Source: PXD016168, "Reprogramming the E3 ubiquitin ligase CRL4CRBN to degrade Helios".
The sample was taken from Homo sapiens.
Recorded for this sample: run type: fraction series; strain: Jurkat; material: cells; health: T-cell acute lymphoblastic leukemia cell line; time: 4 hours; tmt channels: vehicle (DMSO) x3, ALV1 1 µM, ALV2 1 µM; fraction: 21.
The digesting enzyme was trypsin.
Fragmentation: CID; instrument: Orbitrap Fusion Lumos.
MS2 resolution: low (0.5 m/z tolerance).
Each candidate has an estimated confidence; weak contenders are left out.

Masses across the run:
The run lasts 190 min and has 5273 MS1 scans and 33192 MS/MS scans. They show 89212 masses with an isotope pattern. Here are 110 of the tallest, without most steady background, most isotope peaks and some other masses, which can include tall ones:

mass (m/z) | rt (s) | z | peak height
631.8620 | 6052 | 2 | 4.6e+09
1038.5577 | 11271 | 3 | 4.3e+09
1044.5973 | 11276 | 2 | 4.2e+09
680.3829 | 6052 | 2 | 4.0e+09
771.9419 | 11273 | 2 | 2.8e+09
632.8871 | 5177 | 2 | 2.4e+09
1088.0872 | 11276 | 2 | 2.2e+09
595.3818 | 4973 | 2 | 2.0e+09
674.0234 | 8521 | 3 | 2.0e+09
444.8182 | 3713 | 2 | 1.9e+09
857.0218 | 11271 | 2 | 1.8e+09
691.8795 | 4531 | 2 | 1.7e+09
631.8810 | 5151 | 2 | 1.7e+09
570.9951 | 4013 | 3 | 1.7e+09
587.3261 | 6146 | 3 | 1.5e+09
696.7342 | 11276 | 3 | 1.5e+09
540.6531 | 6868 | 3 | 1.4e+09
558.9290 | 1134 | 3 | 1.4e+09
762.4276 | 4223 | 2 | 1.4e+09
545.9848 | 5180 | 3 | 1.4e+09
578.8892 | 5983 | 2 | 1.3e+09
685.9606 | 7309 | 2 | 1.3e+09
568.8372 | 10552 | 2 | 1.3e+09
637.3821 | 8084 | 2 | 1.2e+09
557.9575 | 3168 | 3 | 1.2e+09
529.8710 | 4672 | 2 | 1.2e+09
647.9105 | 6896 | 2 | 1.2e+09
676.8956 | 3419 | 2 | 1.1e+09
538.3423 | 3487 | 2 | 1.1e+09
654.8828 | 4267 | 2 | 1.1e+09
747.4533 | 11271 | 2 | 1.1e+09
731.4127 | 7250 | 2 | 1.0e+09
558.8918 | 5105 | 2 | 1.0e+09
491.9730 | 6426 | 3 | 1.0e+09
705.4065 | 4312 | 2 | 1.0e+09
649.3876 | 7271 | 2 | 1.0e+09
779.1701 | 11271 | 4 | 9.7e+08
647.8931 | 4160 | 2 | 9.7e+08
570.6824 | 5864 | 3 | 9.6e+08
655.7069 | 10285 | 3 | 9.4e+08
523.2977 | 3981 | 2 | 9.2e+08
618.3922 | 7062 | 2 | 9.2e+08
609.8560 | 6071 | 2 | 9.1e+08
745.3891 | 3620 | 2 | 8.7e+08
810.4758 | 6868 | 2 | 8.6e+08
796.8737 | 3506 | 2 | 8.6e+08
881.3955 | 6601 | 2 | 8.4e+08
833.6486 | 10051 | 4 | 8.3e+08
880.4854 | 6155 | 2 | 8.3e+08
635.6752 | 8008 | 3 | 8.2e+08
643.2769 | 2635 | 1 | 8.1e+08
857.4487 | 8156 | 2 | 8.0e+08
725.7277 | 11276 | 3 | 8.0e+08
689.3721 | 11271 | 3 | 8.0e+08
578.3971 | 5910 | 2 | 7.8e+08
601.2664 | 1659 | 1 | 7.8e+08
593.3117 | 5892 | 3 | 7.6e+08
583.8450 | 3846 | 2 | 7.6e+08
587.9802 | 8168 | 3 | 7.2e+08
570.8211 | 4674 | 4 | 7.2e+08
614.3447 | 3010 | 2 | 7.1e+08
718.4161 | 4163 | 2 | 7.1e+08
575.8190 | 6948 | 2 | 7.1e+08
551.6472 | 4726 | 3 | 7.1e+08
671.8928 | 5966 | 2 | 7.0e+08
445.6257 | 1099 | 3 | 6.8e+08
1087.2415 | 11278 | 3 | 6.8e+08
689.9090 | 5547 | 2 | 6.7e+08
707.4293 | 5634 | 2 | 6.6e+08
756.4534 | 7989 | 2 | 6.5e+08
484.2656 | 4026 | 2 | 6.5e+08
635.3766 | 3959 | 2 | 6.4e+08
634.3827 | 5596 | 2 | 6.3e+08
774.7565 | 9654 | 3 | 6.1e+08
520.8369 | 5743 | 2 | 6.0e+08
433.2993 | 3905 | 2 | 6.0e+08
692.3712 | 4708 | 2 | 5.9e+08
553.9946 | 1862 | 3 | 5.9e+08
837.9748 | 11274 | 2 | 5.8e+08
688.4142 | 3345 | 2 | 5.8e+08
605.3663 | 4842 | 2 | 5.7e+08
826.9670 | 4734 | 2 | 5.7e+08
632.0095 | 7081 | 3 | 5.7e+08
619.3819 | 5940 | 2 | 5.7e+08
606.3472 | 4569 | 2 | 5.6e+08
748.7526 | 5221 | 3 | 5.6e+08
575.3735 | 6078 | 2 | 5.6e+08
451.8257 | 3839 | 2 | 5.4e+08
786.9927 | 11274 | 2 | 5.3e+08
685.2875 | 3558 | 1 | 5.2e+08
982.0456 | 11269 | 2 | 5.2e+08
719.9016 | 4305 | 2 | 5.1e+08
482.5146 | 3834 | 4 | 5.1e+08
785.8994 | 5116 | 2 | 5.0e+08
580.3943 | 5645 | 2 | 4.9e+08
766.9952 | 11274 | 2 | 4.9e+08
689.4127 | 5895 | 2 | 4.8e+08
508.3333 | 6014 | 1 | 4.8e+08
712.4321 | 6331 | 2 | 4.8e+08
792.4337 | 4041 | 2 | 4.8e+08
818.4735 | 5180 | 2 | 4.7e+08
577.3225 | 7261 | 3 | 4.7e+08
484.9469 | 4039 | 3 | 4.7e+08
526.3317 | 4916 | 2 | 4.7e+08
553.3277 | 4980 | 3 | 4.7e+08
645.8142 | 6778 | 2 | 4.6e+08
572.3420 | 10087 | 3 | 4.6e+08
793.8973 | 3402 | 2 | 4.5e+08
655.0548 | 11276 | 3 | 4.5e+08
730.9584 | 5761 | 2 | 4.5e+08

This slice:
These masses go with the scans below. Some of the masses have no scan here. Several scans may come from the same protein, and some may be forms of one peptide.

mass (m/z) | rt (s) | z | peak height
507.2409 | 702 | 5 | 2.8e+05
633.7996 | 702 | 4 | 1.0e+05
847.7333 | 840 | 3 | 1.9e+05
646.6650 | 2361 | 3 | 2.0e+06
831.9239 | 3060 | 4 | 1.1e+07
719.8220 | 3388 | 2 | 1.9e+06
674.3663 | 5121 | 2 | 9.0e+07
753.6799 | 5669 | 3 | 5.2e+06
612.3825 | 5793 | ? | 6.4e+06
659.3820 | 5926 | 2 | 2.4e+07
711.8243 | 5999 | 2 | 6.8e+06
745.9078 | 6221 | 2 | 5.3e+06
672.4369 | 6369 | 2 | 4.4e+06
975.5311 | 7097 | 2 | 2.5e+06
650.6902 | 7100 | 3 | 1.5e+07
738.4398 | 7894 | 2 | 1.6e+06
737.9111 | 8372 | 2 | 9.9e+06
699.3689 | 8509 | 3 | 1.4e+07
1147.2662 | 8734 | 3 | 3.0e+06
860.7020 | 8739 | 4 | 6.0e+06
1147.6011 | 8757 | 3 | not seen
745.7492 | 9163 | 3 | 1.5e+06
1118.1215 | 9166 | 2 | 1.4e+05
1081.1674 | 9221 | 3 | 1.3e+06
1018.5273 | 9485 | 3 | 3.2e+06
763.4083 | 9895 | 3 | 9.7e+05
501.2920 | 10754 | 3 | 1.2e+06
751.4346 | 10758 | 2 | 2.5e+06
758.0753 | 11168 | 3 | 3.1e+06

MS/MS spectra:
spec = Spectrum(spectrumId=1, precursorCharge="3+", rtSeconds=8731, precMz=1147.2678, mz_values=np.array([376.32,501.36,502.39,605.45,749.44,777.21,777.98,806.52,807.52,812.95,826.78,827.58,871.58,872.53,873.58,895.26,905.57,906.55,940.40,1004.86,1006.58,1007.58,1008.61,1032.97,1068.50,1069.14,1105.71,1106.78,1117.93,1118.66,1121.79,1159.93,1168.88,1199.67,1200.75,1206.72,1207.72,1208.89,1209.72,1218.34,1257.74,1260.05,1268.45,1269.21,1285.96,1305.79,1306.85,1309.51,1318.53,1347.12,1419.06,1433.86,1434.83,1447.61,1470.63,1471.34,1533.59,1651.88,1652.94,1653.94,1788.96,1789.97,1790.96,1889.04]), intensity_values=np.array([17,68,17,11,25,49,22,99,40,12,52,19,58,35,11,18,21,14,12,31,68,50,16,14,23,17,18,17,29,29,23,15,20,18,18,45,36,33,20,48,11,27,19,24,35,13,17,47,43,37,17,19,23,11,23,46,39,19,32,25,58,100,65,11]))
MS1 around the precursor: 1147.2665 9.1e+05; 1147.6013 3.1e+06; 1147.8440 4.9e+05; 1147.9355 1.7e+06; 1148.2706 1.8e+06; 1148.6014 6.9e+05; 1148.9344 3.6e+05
Best hit: [+229.1629]-RN[+0.9840]GVVDAWAGPAQVPEEGAVTVTVGGSGGDK[+229.1629] - probable, 85%
Source protein: Leukosialin (SPN, P16150)
Assigned peaks: 376.32 y1; 605.45 y4; 749.44 y6; 806.52 y7; 905.57 y8; 1006.58 y9; 1105.71 y10; 1206.72 y11; 1305.79 y12; 1433.86 y14; 1788.96 y17; 895.26 y17 2+; 1470.63 y29 2+; 501.36 b2; 871.58 b6; 1199.67 b9; 777.21 b13 2+; 1651.88 b14; 826.78 b14 2+; 1032.97 b18 2+; 1068.50 b19 2+; 1117.93 b20 2+; 1268.45 b23 2+; 502.39 b2 13C; 807.52 y7 13C; 872.53 b6 13C; 906.55 y8 13C; 1007.58 y9 13C; 1207.72 y11 13C

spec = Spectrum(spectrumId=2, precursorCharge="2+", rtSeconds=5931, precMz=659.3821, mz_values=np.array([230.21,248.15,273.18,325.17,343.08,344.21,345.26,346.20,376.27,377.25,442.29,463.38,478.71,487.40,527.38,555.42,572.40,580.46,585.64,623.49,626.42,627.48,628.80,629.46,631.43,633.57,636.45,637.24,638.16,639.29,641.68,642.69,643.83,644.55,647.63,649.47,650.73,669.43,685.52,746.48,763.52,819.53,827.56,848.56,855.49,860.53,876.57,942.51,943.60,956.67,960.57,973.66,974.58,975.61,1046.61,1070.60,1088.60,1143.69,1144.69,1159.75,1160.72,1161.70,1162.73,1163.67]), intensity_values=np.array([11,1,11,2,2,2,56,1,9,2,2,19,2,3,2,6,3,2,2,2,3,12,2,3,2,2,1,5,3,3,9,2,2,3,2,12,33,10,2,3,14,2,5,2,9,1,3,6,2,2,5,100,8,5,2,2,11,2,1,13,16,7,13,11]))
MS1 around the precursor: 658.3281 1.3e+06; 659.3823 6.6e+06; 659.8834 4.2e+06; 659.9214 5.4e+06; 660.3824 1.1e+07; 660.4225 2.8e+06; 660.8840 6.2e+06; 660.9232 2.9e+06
Best hit: [+229.1629]-DPLNWSK[+229.1629] - secure, 99%
Source protein: Elongator complex protein 5 (ELP5, Q8TE02)
Assigned peaks: 376.27 y1; 463.38 y2; 649.47 y3; 763.52 y4; 876.57 y5; 973.66 y6; 487.40 y6 2+; 345.26 b1; 555.42 b3; 669.43 b4; 855.49 b5; 942.51 b6; 746.48 y4-NH3; 527.38 a3; 827.56 a5; 650.73 prec-H2O 2+; 377.25 y1 13C; 943.60 b6 13C; 974.58 y6 13C

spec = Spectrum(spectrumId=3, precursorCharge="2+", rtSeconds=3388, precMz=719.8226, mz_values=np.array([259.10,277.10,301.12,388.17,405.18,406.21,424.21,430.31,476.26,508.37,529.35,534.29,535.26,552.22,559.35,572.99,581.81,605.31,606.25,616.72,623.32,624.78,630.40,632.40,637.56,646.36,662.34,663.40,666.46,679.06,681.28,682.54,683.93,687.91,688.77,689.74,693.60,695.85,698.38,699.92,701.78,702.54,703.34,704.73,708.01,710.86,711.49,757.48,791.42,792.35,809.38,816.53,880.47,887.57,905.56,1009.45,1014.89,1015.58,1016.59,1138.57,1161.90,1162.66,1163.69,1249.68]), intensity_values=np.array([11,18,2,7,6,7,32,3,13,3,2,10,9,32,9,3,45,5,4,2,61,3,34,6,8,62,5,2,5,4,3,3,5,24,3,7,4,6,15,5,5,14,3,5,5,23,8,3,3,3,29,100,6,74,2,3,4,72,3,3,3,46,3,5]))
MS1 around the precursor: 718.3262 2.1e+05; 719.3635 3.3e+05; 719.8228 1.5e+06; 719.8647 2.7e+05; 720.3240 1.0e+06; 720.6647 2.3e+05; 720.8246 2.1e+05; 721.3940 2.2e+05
Best hit: [+229.1629]-AEEAWAQM[+15.9949]EE - secure, 99%
Source protein: Eukaryotic elongation factor 2 kinase (EEF2K, O00418)
Assigned peaks: 277.10 y2; 424.21 y3; 552.22 y4; 623.32 y5; 809.38 y6; 880.47 y7; 1009.45 y8; 1138.57 y9; 301.12 b1; 430.31 b2; 559.35 b3; 630.40 b4; 816.53 b5; 887.57 b6; 1015.58 b7; 1162.66 b8; 259.10 y2-H2O; 406.21 y3-H2O; 534.29 y4-H2O; 605.31 y5-H2O; 791.42 y6-H2O; 792.35 y6-NH3; 710.86 prec-H2O 2+; 1016.59 b7 13C; 1163.69 b8 13C

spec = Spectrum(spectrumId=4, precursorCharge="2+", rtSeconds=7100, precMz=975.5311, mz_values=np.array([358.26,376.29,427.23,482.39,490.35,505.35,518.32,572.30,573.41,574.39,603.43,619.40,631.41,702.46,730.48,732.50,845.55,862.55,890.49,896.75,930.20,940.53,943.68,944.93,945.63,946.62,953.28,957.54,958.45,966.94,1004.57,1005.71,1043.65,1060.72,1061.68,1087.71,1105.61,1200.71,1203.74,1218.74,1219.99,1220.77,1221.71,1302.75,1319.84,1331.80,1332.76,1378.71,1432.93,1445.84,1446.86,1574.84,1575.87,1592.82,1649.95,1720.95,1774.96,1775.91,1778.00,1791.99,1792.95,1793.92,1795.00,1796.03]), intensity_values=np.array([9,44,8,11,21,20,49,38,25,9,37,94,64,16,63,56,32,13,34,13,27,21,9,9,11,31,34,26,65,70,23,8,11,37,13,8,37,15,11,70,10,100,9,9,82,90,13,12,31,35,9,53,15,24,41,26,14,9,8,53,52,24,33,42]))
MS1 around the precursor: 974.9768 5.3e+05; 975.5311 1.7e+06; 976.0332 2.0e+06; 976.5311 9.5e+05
Best hit: [+229.1629]-AGC[+57.0215]IVC[+57.0215]NTLINEK[+229.1629] - secure, 99%
Source protein: Galectin-8 (LGALS8, O00214)
Assigned peaks: 376.29 y1; 505.35 y2; 619.40 y3; 732.50 y4; 845.55 y5; 946.62 y6; 1060.72 y7; 1220.77 y8; 1319.84 y9; 1432.93 y10; 1592.82 y11; 1649.95 y12; 358.26 b2; 518.32 b3; 631.41 b4; 730.48 b5; 890.49 b6; 1004.57 b7; 1105.61 b8; 1218.74 b9; 1331.80 b10; 1445.84 b11; 1574.84 b12; 1043.65 y7-NH3; 1203.74 y8-NH3; 1302.75 y9-NH3; 1087.71 b8-H2O; 1200.71 b9-H2O; 490.35 a3; 603.43 a4; 702.46 a5; 862.55 a6; 966.94 prec-H2O 2+; 1005.71 b7 13C; 1061.68 y7 13C; 1221.71 y8 13C; 1332.76 b10 13C; 1446.86 b11 13C

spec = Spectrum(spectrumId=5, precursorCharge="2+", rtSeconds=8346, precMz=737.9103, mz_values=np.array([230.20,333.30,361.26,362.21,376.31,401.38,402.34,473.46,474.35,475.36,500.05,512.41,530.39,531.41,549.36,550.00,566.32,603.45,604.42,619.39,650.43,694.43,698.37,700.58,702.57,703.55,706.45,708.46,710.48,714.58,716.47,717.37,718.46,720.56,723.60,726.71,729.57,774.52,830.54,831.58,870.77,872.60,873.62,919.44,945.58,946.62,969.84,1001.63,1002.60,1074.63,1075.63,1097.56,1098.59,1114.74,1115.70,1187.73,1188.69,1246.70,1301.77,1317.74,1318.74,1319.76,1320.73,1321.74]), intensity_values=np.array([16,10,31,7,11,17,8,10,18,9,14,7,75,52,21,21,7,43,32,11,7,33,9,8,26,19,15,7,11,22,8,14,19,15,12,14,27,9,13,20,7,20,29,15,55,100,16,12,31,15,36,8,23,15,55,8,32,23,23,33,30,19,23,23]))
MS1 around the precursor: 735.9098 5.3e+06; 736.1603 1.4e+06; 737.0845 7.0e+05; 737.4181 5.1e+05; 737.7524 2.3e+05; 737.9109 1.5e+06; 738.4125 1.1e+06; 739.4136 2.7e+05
Best hit: [+229.1629]-MIEVQDELLR - secure, 99%
Source protein: Centromere protein U (CENPU, Q71F23)
Assigned peaks: 401.38 y3; 530.39 y4; 872.60 y7; 1001.63 y8; 1114.74 y9; 361.26 b1; 474.35 b2; 603.45 b3; 702.57 b4; 830.54 b5; 945.58 b6; 1074.63 b7; 1187.73 b8; 512.41 y4-H2O; 1097.56 y9-NH3; 333.30 a1; 362.21 b1 13C

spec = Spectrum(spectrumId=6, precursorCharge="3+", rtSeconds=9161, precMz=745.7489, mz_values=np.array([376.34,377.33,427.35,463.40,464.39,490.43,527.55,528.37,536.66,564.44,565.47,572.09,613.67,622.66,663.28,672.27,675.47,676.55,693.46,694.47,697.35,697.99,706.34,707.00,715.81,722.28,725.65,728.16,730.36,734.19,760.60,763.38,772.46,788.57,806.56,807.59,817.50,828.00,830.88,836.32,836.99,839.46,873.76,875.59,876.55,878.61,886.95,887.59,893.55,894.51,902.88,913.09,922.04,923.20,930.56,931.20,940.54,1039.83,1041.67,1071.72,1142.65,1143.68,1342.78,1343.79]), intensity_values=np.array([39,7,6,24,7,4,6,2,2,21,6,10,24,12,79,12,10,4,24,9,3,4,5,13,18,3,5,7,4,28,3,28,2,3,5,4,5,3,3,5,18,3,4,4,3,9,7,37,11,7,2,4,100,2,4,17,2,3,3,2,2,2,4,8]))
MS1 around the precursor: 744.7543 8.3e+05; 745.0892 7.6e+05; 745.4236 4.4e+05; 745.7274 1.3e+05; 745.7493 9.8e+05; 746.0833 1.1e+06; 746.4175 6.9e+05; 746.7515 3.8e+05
Best hit: [+229.1629]-GTSGPPLTMATVSLETSK[+229.1629] - secure, 99%
Source protein: Leukosialin (SPN, P16150)
Assigned peaks: 376.34 y1; 463.40 y2; 564.44 y3; 693.46 y4; 806.56 y5; 893.55 y6; 839.46 b7; 940.54 b8; 1071.72 b9; 1142.65 b10; 572.09 b10 2+; 622.66 b11 2+; 1342.78 b12; 672.27 b12 2+; 715.81 b13 2+; 930.56 b17 2+; 675.47 y4-H2O; 788.57 y5-H2O; 875.59 y6-H2O; 613.67 b11-H2O 2+; 663.28 b12-H2O 2+; 377.33 y1 13C; 464.39 y2 13C; 565.47 y3 13C; 676.55 y4-H2O 13C; 694.47 y4 13C; 894.51 y6 13C

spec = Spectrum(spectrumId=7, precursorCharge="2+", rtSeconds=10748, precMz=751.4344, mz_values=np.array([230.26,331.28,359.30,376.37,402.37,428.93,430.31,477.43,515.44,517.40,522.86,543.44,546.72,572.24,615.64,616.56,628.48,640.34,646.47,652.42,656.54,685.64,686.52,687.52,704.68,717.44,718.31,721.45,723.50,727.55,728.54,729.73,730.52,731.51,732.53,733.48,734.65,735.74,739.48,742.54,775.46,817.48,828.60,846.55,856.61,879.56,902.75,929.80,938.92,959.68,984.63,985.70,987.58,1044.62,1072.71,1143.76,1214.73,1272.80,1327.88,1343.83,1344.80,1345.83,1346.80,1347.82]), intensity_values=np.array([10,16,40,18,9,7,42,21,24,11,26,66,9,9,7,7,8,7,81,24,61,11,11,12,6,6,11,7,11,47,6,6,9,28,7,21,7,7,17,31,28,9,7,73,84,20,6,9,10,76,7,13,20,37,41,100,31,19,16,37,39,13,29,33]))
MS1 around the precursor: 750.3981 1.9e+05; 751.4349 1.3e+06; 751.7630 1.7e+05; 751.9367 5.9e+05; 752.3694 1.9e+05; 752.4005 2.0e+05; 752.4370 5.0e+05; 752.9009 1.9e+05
Best hit: [+229.1629]-EALLAEMGVAIR - secure, 99%
Source protein: Kinesin-like protein KIF1B (KIF1B, O60333)
Assigned peaks: 646.47 y6; 775.46 y7; 846.55 y8; 959.68 y9; 1072.71 y10; 1143.76 y11; 430.31 b2; 543.44 b3; 656.54 b4; 727.55 b5; 856.61 b6; 987.58 b7; 1044.62 b8; 1214.73 b10; 1327.88 b11; 331.28 a1; 402.37 a2; 628.48 a4; 359.30 y3 or b1; 515.44 y5 or a3; 742.54 prec-H2O 2+; 728.54 b5 13C

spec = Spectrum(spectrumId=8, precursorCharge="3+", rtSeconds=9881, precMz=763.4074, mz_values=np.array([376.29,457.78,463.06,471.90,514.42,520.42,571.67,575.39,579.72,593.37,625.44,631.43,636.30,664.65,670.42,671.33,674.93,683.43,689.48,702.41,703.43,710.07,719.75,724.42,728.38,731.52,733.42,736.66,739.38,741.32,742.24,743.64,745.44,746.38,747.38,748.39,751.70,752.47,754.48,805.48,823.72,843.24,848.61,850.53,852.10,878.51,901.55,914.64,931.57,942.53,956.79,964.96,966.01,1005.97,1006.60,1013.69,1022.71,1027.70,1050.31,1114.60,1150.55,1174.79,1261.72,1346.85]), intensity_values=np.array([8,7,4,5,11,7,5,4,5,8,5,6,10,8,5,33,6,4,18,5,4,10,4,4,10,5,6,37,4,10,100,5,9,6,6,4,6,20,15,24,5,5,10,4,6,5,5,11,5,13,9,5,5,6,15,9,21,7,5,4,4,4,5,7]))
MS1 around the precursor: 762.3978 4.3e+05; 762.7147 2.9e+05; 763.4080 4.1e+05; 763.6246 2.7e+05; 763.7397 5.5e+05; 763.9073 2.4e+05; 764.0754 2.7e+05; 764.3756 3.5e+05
Best hit: [+229.1629]-FVVNPQIFTAHPDTM[+15.9949]LGR - secure, 99%
Source protein: BTB/POZ domain-containing protein KCTD20 (KCTD20, Q7Z5Y7)
Assigned peaks: 593.37 y5; 805.48 y7; 942.53 y8; 471.90 y8 2+; 1013.69 y9; 1114.60 y10; 1261.72 y11; 631.43 y11 2+; 956.79 y17 2+; 689.48 b4; 914.64 b6; 1027.70 b7; 514.42 b7 2+; 1174.79 b8; 1346.85 b10; 742.24 b11 2+; 848.61 b13 2+ or y15-H2O 2+

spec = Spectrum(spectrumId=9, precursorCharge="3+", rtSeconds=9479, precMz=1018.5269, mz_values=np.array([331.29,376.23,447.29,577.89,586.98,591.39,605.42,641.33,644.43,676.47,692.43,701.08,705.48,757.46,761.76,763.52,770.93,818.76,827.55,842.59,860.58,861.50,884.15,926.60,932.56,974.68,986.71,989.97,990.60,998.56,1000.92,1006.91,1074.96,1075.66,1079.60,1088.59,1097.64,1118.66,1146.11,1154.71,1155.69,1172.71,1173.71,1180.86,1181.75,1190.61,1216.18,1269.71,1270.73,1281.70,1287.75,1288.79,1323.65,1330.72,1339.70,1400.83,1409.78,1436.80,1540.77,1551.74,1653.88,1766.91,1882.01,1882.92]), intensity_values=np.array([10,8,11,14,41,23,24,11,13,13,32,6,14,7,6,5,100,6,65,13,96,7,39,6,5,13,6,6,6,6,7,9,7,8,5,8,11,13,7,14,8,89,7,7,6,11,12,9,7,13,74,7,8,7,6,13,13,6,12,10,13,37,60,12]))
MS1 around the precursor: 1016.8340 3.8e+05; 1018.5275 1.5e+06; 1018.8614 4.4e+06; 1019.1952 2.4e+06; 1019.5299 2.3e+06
Best hit: [+229.1629]-TPYTPNSQYQMLLDPTNPSAGTAK[+229.1629] - secure, 99%
Source protein: MYND-type zinc finger-containing chromatin reader ZMYND8 (ZMYND8, Q9ULU4)
Assigned peaks: 376.23 y1; 447.29 y2; 605.42 y4; 676.47 y5; 763.52 y6; 860.58 y7; 974.68 y8; 1075.66 y9; 1172.71 y10; 586.98 y10 2+; 1287.75 y11; 644.43 y11 2+; 1400.83 y12; 701.08 y12 2+; 757.46 y13 2+; 331.29 b1; 591.39 b3; 692.43 b4; 990.60 b7; 1118.66 b8; 1281.70 b9; 1409.78 b10; 705.48 b10 2+; 1540.77 b11; 770.93 b11 2+; 1653.88 b12; 827.55 b12 2+; 1766.91 b13; 884.15 b13 2+; 1882.01 b14; 989.97 b15 2+; 1097.64 b17 2+; 1146.11 b18 2+; 1339.70 b23 2+; 842.59 y7-H2O; 1154.71 y10-H2O; 1269.71 y11-H2O; 932.56 b14-H2O 2+; 1088.59 b17-H2O 2+; 1180.86 b19-H2O 2+; 1216.18 b20-H2O 2+; 1330.72 b23-H2O 2+; 861.50 y7 13C; 1173.71 y10 13C; 1288.79 y11 13C; 1882.92 b14 13C

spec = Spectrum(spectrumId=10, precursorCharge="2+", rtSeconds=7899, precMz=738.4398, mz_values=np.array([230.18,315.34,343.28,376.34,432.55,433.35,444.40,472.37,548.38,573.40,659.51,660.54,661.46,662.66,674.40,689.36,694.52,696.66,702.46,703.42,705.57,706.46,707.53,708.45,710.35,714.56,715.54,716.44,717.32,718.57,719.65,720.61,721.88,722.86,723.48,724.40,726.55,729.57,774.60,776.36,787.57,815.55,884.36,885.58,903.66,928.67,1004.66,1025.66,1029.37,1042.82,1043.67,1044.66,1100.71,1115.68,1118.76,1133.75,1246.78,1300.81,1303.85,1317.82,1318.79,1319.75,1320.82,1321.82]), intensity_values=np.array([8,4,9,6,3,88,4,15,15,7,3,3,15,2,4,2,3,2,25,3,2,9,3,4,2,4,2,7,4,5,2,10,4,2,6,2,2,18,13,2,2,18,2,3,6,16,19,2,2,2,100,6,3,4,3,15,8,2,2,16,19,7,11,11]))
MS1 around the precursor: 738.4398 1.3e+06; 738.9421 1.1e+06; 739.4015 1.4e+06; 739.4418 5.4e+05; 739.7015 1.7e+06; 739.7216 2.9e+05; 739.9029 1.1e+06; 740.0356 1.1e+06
Best hit: [+229.1629]-LETELLDGK[+229.1629] - secure, 99%
Source protein: Coiled-coil domain-containing protein 66 (CCDC66, A2RUB6)
Assigned peaks: 376.34 y1; 433.35 y2; 548.38 y3; 661.46 y4; 774.60 y5; 903.66 y6; 1004.66 y7; 1133.75 y8; 343.28 b1; 472.37 b2; 573.40 b3; 702.46 b4; 815.55 b5; 928.67 b6; 1043.67 b7; 1100.71 b8; 885.58 y6-H2O; 1115.68 y8-H2O; 1025.66 b7-H2O; 315.34 a1; 444.40 a2; 729.57 prec-H2O 2+; 662.66 y4 13C; 703.42 b4 13C; 1044.66 b7 13C

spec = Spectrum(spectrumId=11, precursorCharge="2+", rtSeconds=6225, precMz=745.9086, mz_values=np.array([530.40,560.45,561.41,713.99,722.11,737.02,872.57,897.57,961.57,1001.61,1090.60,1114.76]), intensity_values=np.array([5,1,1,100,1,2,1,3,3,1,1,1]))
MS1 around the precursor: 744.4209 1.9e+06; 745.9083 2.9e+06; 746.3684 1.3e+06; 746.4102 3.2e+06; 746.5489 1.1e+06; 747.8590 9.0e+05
Against scan 5, this peptide measures about 16.00 Da heavier. Recurring here: scan 5's y4. Shifted by that mass: that scan's b6 to 961.57, b7 to 1090.60.
Best hit: [+229.1629]-M[+15.9949]IEVQDELLR - probable, 90%
Source protein: Centromere protein U (CENPU, Q71F23)
Assigned peaks: 530.40 y4; 961.57 b6; 1090.60 b7

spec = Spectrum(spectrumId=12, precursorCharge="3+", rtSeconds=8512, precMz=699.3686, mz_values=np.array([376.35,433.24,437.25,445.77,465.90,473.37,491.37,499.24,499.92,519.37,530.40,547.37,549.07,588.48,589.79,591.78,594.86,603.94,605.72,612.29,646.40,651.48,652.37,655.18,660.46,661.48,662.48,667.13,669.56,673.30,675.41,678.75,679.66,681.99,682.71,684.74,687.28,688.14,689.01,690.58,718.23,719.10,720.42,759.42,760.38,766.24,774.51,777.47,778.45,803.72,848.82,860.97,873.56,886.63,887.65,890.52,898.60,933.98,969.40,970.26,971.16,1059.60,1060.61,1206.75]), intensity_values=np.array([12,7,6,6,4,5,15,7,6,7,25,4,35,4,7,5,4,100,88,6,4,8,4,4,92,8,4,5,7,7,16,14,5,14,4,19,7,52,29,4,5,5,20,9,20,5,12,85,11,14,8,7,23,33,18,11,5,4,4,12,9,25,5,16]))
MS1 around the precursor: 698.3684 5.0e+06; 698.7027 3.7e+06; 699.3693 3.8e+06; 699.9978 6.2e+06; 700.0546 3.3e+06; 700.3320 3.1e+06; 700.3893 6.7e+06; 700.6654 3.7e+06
Best hit: [+229.1629]-LDSTQVGEFLGDNDK[+229.1629] - secure, 99%
Source protein: Brefeldin A-inhibited guanine nucleotide-exchange protein 1 (ARFGEF1, Q9Y6D6)
Assigned peaks: 376.35 y1; 491.37 y2; 720.42 y4; 777.47 y5; 890.52 y6; 445.77 y6 2+; 519.37 y7 2+; 612.29 y9 2+; 646.40 b4; 774.51 b5; 873.56 b6; 465.90 b7 2+; 1059.60 b8; 530.40 b8 2+; 1206.75 b9; 603.94 b9 2+; 660.46 b10 2+; 803.72 b13 2+; 860.97 b14 2+; 473.37 y2-H2O; 588.48 y3-NH3; 759.42 y5-H2O; 760.38 y5-NH3; 594.86 b9-H2O 2+; 651.48 b10-H2O 2+; 778.45 y5 13C; 1060.61 b8 13C

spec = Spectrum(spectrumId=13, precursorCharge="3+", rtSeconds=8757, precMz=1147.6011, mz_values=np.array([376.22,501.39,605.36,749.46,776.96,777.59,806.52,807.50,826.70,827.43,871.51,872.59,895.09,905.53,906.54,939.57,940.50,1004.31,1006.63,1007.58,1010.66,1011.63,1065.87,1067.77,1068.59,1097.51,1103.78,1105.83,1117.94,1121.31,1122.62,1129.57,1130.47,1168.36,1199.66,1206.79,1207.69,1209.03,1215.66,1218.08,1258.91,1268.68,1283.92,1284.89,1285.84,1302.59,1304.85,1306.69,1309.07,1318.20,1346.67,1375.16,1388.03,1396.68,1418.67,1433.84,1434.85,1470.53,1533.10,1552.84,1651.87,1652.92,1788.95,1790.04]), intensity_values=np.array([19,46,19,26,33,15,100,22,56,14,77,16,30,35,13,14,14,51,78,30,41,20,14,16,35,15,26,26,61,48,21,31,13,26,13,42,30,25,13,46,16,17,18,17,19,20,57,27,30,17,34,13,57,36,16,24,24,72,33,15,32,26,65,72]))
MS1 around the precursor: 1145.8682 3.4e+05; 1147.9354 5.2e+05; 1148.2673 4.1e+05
Best hit: [+229.1629]-RN[+0.9840]GVVDAWAGPAQVPEEGAVTVTVGGSGGDK[+229.1629] selected as M+1 - probable, 90%
Source protein: Leukosialin (SPN, P16150)
Assigned peaks: 376.22 y1; 605.36 y4; 749.46 y6; 806.52 y7; 905.53 y8; 1006.63 y9; 1105.83 y10; 1206.79 y11; 1433.84 y14; 1788.95 y17; 895.09 y17 2+; 1121.31 y22 2+; 1470.53 y29 2+; 501.39 b2; 871.51 b6; 1199.66 b9; 1552.84 b13; 776.96 b13 2+; 1651.87 b14; 826.70 b14 2+; 939.57 b16 2+; 1004.31 b17 2+; 1117.94 b20 2+; 1168.36 b21 2+; 1218.08 b22 2+; 1346.67 b25 2+; 1375.16 b26 2+; 1418.67 b27 2+; 1533.10 b30 2+; 807.50 y7 13C; 872.59 b6 13C; 906.54 y8 13C; 1007.58 y9 13C; 1207.69 y11 13C; 1434.85 y14 13C; 1652.92 b14 13C; 1790.04 y17 13C

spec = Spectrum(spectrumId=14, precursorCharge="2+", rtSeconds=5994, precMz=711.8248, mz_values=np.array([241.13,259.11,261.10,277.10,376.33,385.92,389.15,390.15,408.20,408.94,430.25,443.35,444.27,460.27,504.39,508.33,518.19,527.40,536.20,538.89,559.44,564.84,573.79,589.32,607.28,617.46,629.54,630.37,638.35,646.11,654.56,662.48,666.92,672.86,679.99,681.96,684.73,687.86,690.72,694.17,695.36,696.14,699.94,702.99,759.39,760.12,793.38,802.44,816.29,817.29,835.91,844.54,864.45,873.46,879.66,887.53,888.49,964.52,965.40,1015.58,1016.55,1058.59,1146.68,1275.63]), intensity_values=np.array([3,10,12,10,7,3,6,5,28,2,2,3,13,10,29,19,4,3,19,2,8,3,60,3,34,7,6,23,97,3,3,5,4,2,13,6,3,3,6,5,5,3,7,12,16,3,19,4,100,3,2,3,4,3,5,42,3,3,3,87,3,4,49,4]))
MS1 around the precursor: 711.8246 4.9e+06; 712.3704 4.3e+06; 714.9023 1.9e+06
Against scan 3, the neutral mass is about 16.00 Da lighter. Recurring here: that scan's b2, b3, b4, b5, b6, b7 and y2. Shifted by that mass: that scan's b8 to 1146.68, y3 to 408.20, y4 to 536.20, y5 to 607.28, y6 to 793.38.
Best hit: [+229.1629]-AEEAWAQMEE - secure, 99%
Source protein: Eukaryotic elongation factor 2 kinase (EEF2K, O00418)
Assigned peaks: 277.10 y2; 408.20 y3; 536.20 y4; 607.28 y5; 793.38 y6; 864.45 y7; 430.25 b2; 559.44 b3; 630.37 b4; 816.29 b5; 887.53 b6; 1015.58 b7; 1146.68 b8; 1275.63 b9; 259.11 y2-H2O; 518.19 y4-H2O; 589.32 y5-H2O; 702.99 prec-H2O 2+; 817.29 b5 13C; 888.49 b6 13C; 1016.55 b7 13C

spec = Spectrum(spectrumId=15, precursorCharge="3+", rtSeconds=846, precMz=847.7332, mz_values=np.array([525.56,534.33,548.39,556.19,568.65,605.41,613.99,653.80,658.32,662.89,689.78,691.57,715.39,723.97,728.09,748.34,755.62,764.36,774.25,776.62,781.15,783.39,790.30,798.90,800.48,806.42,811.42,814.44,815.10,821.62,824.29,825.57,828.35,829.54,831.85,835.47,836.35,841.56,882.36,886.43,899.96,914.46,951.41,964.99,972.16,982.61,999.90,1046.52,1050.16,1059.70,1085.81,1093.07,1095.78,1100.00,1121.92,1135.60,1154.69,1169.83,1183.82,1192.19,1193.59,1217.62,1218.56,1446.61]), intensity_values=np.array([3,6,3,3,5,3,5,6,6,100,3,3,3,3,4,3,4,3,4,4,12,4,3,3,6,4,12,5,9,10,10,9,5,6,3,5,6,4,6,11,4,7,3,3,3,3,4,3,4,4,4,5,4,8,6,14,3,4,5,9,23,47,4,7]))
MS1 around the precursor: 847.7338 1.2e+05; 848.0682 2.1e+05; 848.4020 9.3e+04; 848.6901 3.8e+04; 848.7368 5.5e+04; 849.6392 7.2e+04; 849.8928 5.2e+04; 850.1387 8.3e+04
Best hit: [+229.1629]-GRPPSGGSGLGGDGGGC[+57.0215]GGGGSGGGGAPR - secure, 99%
Source protein: Methyl-CpG-binding domain protein 2 (MBD2, Q9UBB5)
Assigned peaks: 658.32 y8; 715.39 y9; 829.54 y11; 886.43 y12; 1046.52 y13; 1217.62 y16; 1446.61 y19; 723.97 y19 2+; 1050.16 y27 2+; 982.61 b9; 1095.78 b10; 662.89 b13 2+; 691.57 b14 2+; 1100.00 b26 2+; 811.42 y11-H2O; 821.62 b7-NH3; 1135.60 b27 2+ or b11-NH3; 1218.56 y16 13C

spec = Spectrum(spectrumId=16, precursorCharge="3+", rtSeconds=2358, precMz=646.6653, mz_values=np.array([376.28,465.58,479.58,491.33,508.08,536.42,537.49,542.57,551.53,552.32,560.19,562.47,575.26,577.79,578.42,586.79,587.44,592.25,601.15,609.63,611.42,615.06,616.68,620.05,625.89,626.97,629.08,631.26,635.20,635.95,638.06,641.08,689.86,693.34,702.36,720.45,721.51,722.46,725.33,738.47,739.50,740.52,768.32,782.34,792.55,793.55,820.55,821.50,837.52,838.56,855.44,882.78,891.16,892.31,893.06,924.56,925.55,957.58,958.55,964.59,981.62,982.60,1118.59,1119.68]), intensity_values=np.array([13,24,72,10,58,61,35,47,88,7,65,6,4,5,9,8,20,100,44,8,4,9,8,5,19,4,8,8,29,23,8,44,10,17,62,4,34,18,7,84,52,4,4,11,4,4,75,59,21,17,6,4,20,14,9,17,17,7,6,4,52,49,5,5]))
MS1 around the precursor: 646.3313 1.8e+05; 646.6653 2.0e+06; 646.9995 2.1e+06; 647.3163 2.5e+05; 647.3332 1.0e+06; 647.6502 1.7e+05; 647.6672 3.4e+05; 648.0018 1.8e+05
Best hit: [+229.1629]-EFSQVHGSVSDC[+57.0215]K[+229.1629] - secure, 99%
Source protein: Kinesin-like protein KIF1B (KIF1B, O60333)
Assigned peaks: 376.28 y1; 536.42 y2; 738.47 y4; 837.52 y5; 924.56 y6; 981.62 y7; 491.33 y7 2+; 1118.59 y8; 560.19 y8 2+; 609.63 y9 2+; 721.51 b4; 820.55 b5; 957.58 b6; 479.58 b6 2+; 508.08 b7 2+; 551.53 b8 2+; 601.15 b9 2+; 720.45 y4-H2O; 964.59 y7-NH3; 792.55 a5; 641.08 prec-H2O 3+; 722.46 b4 13C; 739.50 y4 13C

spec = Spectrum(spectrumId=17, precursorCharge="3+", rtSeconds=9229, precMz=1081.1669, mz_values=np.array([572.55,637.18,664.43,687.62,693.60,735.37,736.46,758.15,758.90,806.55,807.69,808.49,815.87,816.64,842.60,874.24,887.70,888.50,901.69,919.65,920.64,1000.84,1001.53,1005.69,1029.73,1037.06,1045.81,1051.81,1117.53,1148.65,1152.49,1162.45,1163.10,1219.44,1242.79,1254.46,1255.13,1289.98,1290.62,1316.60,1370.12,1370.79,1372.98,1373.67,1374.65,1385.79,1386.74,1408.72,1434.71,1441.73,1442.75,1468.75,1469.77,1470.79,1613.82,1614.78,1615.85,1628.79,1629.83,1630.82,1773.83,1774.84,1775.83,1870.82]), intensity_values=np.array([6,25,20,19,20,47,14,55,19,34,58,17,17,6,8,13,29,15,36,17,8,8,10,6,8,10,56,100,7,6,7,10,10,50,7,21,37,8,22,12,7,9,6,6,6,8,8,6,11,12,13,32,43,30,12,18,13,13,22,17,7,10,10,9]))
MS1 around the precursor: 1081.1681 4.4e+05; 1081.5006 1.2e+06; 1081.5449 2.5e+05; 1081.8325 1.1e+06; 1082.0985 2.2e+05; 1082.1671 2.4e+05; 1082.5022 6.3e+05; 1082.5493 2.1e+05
Best hit: [+229.1629]-IC[+57.0215]EHEMNEIEVC[+57.0215]PEC[+57.0215]YLAAC[+57.0215]QK[+229.1629] - secure, 99%
Source protein: MYND-type zinc finger-containing chromatin reader ZMYND8 (ZMYND8, Q9ULU4)
Assigned peaks: 664.43 y3; 735.37 y4; 806.55 y5; 919.65 y6; 1242.79 y8; 1468.75 y10; 1628.79 y11; 1029.73 b6; 572.55 b7 2+; 637.18 b8 2+; 1385.79 b9; 693.60 b9 2+; 758.15 b10 2+; 1613.82 b11; 807.69 b11 2+; 1773.83 b12; 887.70 b12 2+; 1870.82 b13; 1000.84 b14 2+; 1162.45 b16 2+; 1289.98 b19 2+; 901.69 y6-H2O; 1001.53 a6; 1254.46 b18 2+ or b8-H2O; 736.46 y4 13C; 920.64 y6 13C; 1386.74 b9 13C

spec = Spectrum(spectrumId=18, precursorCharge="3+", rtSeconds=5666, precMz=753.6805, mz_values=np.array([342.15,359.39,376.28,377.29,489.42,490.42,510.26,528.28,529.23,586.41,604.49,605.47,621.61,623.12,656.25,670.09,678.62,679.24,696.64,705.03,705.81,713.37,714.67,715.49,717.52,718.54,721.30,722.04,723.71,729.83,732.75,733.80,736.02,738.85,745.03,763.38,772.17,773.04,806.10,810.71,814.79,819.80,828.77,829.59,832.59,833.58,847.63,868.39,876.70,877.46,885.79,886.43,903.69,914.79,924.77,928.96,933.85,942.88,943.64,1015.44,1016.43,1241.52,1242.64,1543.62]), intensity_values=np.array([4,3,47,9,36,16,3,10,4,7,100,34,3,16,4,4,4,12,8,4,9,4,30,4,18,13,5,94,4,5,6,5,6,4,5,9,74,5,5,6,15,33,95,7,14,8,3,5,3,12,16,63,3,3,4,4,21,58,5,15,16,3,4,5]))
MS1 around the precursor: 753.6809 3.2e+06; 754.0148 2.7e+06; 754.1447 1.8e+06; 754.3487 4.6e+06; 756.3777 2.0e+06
Best hit: DGSGDSHPDFPEDADIDLK[+229.1629] - secure, 99%
Source protein: Peptidyl-prolyl cis-trans isomerase D (PPID, Q08752)
Assigned peaks: 376.28 y1; 489.42 y2; 604.49 y3; 717.52 y4; 832.59 y5; 903.69 y6; 623.12 y9 2+; 914.79 y14 2+; 656.25 b7; 868.39 b9; 1015.44 b10; 1241.52 b12; 679.24 b13 2+; 714.67 b14 2+; 772.17 b15 2+; 828.77 b16 2+; 885.79 b17 2+; 942.88 b18 2+; 586.41 y3-H2O; 745.03 y11-H2O 2+; 933.85 b18-H2O 2+ or b18-NH3 2+; 490.42 y2 13C; 605.47 y3 13C; 833.58 y5 13C

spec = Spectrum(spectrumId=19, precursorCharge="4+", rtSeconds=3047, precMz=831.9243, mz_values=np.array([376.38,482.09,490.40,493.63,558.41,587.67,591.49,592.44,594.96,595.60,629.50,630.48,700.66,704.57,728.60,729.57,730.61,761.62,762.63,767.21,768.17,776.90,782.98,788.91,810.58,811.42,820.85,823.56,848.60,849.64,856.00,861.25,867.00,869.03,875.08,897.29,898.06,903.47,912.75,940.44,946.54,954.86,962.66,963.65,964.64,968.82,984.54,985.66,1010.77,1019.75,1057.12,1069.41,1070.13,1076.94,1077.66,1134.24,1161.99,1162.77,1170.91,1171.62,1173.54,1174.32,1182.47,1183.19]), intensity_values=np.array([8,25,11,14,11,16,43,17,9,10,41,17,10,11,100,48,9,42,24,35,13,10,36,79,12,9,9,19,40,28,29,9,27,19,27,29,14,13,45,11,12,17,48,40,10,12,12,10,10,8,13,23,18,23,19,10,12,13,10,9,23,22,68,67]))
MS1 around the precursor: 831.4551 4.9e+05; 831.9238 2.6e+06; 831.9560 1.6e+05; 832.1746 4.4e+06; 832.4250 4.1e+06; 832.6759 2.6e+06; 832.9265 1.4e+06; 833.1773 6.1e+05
Best hit: [+229.1629]-SQLAVPHPETQDSSTQTDTSHSGITNK[+229.1629] - secure, 99%
Source protein: Sperm-associated antigen 5 (SPAG5, Q96R06)
Assigned peaks: 376.38 y1; 490.40 y2; 591.49 y3; 704.57 y4; 761.62 y5; 848.60 y6; 985.66 y7; 493.63 y7 2+; 587.67 y9 2+; 897.29 y15 2+; 954.86 y16 2+; 1069.41 y18 2+; 1182.47 y20 2+; 558.41 b3; 629.50 b4; 728.60 b5; 962.66 b7; 482.09 b7 2+; 594.96 b9 2+; 767.21 b12 2+; 968.82 b16 2+; 1076.94 b18 2+; 1170.91 b20 2+; 592.44 y3 13C; 630.48 b4 13C; 729.57 b5 13C; 762.63 y5 13C

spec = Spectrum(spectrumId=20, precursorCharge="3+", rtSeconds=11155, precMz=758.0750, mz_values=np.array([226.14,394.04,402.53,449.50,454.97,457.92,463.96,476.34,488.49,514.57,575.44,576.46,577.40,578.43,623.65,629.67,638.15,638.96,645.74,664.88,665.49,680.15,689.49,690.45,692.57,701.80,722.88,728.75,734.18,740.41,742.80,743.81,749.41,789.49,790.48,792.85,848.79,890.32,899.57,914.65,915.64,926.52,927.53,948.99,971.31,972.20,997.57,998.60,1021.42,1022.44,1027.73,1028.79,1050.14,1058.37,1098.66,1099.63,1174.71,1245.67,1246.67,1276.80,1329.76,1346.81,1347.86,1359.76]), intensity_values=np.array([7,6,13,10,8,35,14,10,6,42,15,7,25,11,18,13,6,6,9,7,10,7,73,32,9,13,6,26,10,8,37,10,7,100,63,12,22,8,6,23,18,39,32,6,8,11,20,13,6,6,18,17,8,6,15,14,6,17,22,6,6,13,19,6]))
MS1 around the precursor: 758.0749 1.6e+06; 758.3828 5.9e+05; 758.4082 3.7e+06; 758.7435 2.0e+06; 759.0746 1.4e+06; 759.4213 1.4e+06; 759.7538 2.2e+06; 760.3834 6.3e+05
Against scan 8, this peptide measures about 16.00 Da lighter. The peaks in common include that scan's b4, b6, b7, b7 2+, b8 and b10. Shifted by that mass, divided by the ion's charge: scan 8's y5 to 577.40, y7 to 789.49, y8 to 926.52, y8 2+ to 463.96, y9 to 997.57.
Best hit: [+229.1629]-FVVNPQIFTAHPDTMLGR - secure, 99%
Source protein: BTB/POZ domain-containing protein KCTD20 (KCTD20, Q7Z5Y7)
Assigned peaks: 577.40 y5; 789.49 y7; 926.52 y8; 463.96 y8 2+; 997.57 y9; 1098.66 y10; 1245.67 y11; 623.65 y11 2+; 680.15 y12 2+; 792.85 y14 2+; 575.44 b3; 689.49 b4; 914.65 b6; 457.92 b6 2+; 1027.73 b7; 514.57 b7 2+; 1174.71 b8; 1346.81 b10; 742.80 b11 2+; 848.79 b13 2+; 1021.42 b16 2+; 629.67 b9-H2O 2+; 1329.76 b10-NH3; 664.88 b10-H2O 2+; 476.34 y4 or b2; 576.46 b3 13C; 578.43 y5 13C; 690.45 b4 13C; 790.48 y7 13C; 915.64 b6 13C; 998.60 y9 13C

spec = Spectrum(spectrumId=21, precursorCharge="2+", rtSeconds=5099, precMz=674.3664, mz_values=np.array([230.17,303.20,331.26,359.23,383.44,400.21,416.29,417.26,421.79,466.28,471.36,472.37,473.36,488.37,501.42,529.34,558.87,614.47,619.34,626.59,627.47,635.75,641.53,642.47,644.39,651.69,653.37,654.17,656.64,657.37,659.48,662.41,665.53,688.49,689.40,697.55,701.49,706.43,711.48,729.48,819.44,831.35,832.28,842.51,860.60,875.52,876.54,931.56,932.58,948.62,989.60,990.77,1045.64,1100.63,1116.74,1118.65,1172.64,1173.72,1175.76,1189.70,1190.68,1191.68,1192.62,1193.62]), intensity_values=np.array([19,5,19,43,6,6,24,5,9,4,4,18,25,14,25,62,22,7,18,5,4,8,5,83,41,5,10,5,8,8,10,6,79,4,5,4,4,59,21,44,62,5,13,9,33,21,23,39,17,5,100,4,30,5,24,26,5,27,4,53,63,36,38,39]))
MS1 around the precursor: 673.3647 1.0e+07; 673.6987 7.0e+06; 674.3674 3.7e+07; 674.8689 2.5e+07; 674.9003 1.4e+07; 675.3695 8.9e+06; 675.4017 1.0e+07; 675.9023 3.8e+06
Best hit: [+229.1629]-EGLLSMANAGR - secure, 99%
Source protein: Peptidyl-prolyl cis-trans isomerase D (PPID, Q08752)
Assigned peaks: 303.20 y3; 417.26 y4; 488.37 y5; 619.34 y6; 706.43 y7; 819.44 y8; 932.58 y9; 989.60 y10; 359.23 b1; 416.29 b2; 529.34 b3; 642.47 b4; 729.48 b5; 860.60 b6; 931.56 b7; 1045.64 b8; 1116.74 b9; 1173.72 b10; 400.21 y4-NH3; 471.36 y5-NH3; 688.49 y7-H2O; 689.40 y7-NH3; 711.48 b5-H2O; 842.51 b6-H2O; 331.26 a1; 501.42 a3; 614.47 a4; 701.49 a5; 665.53 prec-H2O 2+; 990.77 y10 13C

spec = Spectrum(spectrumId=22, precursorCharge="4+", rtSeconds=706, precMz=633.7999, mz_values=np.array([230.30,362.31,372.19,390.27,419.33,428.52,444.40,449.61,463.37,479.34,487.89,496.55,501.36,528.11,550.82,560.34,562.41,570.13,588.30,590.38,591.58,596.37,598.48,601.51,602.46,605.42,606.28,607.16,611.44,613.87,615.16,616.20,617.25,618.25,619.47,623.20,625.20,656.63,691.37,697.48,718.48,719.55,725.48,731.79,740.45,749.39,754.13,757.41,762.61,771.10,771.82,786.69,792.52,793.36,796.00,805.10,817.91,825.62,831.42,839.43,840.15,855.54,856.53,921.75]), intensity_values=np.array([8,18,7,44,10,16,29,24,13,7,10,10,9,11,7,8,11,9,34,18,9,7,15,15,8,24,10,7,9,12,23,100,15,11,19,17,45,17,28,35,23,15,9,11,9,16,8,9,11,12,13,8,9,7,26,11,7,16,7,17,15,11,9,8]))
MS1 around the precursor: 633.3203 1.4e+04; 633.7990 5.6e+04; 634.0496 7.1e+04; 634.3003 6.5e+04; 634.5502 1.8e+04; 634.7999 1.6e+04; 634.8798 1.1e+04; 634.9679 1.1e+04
Best hit: [+229.1629]-VDSC[+57.0215]PHQEETQHHTEEALR - secure, 99%
Source protein: Rho GTPase-activating protein 19 (ARHGAP19, Q14CB8)
Assigned peaks: 718.48 y6; 855.54 y7; 428.52 y7 2+; 611.44 y10 2+; 740.45 y12 2+; 921.75 y15 2+; 444.40 b2; 691.37 b4; 463.37 b6 2+; 656.63 b9 2+; 771.10 b11 2+; 839.43 b12 2+

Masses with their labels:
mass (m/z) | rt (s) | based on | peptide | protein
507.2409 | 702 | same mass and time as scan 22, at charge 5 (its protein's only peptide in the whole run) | [+229.1629]-VDSC[+57.0215]PHQEETQHHTEEALR | ARHGAP19 (rests on one peptide)
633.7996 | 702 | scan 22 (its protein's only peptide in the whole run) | [+229.1629]-VDSC[+57.0215]PHQEETQHHTEEALR | ARHGAP19 (rests on one peptide)
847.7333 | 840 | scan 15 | [+229.1629]-GRPPSGGSGLGGDGGGC[+57.0215]GGGGSGGGGAPR | MBD2
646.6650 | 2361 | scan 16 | [+229.1629]-EFSQVHGSVSDC[+57.0215]K[+229.1629] | KIF1B
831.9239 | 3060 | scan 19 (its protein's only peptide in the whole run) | [+229.1629]-SQLAVPHPETQDSSTQTDTSHSGITNK[+229.1629] | SPAG5 (rests on one peptide)
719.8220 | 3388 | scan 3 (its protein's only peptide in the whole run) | [+229.1629]-AEEAWAQM[+15.9949]EE | EEF2K (rests on one peptide)
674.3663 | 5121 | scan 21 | [+229.1629]-EGLLSMANAGR | PPID
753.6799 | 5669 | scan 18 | DGSGDSHPDFPEDADIDLK[+229.1629] | PPID
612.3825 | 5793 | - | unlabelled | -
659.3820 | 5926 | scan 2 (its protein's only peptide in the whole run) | [+229.1629]-DPLNWSK[+229.1629] | ELP5 (rests on one peptide)
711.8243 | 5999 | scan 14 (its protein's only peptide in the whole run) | [+229.1629]-AEEAWAQMEE | EEF2K (rests on one peptide)
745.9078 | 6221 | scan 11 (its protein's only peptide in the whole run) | [+229.1629]-M[+15.9949]IEVQDELLR | CENPU (rests on one peptide)
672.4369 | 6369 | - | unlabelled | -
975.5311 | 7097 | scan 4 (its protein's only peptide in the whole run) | [+229.1629]-AGC[+57.0215]IVC[+57.0215]NTLINEK[+229.1629] | LGALS8 (rests on one peptide)
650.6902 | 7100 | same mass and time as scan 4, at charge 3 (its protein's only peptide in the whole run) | [+229.1629]-AGC[+57.0215]IVC[+57.0215]NTLINEK[+229.1629] | LGALS8 (rests on one peptide)
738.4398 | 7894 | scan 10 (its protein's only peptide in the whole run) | [+229.1629]-LETELLDGK[+229.1629] | CCDC66 (rests on one peptide)
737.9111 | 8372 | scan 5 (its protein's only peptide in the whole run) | [+229.1629]-MIEVQDELLR | CENPU (rests on one peptide)
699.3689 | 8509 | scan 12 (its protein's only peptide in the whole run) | [+229.1629]-LDSTQVGEFLGDNDK[+229.1629] | ARFGEF1 (rests on one peptide)
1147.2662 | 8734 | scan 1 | [+229.1629]-RN[+0.9840]GVVDAWAGPAQVPEEGAVTVTVGGSGGDK[+229.1629] | SPN
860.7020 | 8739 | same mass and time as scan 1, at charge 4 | [+229.1629]-RN[+0.9840]GVVDAWAGPAQVPEEGAVTVTVGGSGGDK[+229.1629] | SPN
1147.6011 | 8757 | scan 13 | [+229.1629]-RN[+0.9840]GVVDAWAGPAQVPEEGAVTVTVGGSGGDK[+229.1629] selected as M+1 | SPN
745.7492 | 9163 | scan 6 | [+229.1629]-GTSGPPLTMATVSLETSK[+229.1629] | SPN
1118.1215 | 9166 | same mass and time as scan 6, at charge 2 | [+229.1629]-GTSGPPLTMATVSLETSK[+229.1629] | SPN
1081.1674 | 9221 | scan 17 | [+229.1629]-IC[+57.0215]EHEMNEIEVC[+57.0215]PEC[+57.0215]YLAAC[+57.0215]QK[+229.1629] | ZMYND8
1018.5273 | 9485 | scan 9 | [+229.1629]-TPYTPNSQYQMLLDPTNPSAGTAK[+229.1629] | ZMYND8
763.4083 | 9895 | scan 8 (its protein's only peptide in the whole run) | [+229.1629]-FVVNPQIFTAHPDTM[+15.9949]LGR | KCTD20 (rests on one peptide)
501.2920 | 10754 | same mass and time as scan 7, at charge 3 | [+229.1629]-EALLAEMGVAIR | KIF1B
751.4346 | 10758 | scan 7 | [+229.1629]-EALLAEMGVAIR | KIF1B
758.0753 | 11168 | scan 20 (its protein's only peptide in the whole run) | [+229.1629]-FVVNPQIFTAHPDTMLGR | KCTD20 (rests on one peptide)

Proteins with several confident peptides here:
- Scans 1, 6 and 13: 2 peptides of Leukosialin (SPN, P16150). These scans cover residues 163-180 and 296-326 of its 400 residues.
- Scans 7 and 16: 2 peptides of Kinesin-like protein KIF1B (KIF1B, O60333). These scans cover residues 506-517 and 1596-1608 of its 1816 residues.
- Scans 9 and 17: 2 peptides of MYND-type zinc finger-containing chromatin reader ZMYND8 (ZMYND8, Q9ULU4). These scans cover residues 244-265 and 367-390 of its 1186 residues.
- Scans 18 and 21: 2 peptides of Peptidyl-prolyl cis-trans isomerase D (PPID, Q08752). These scans cover residues 115-125 and 196-214 of its 370 residues.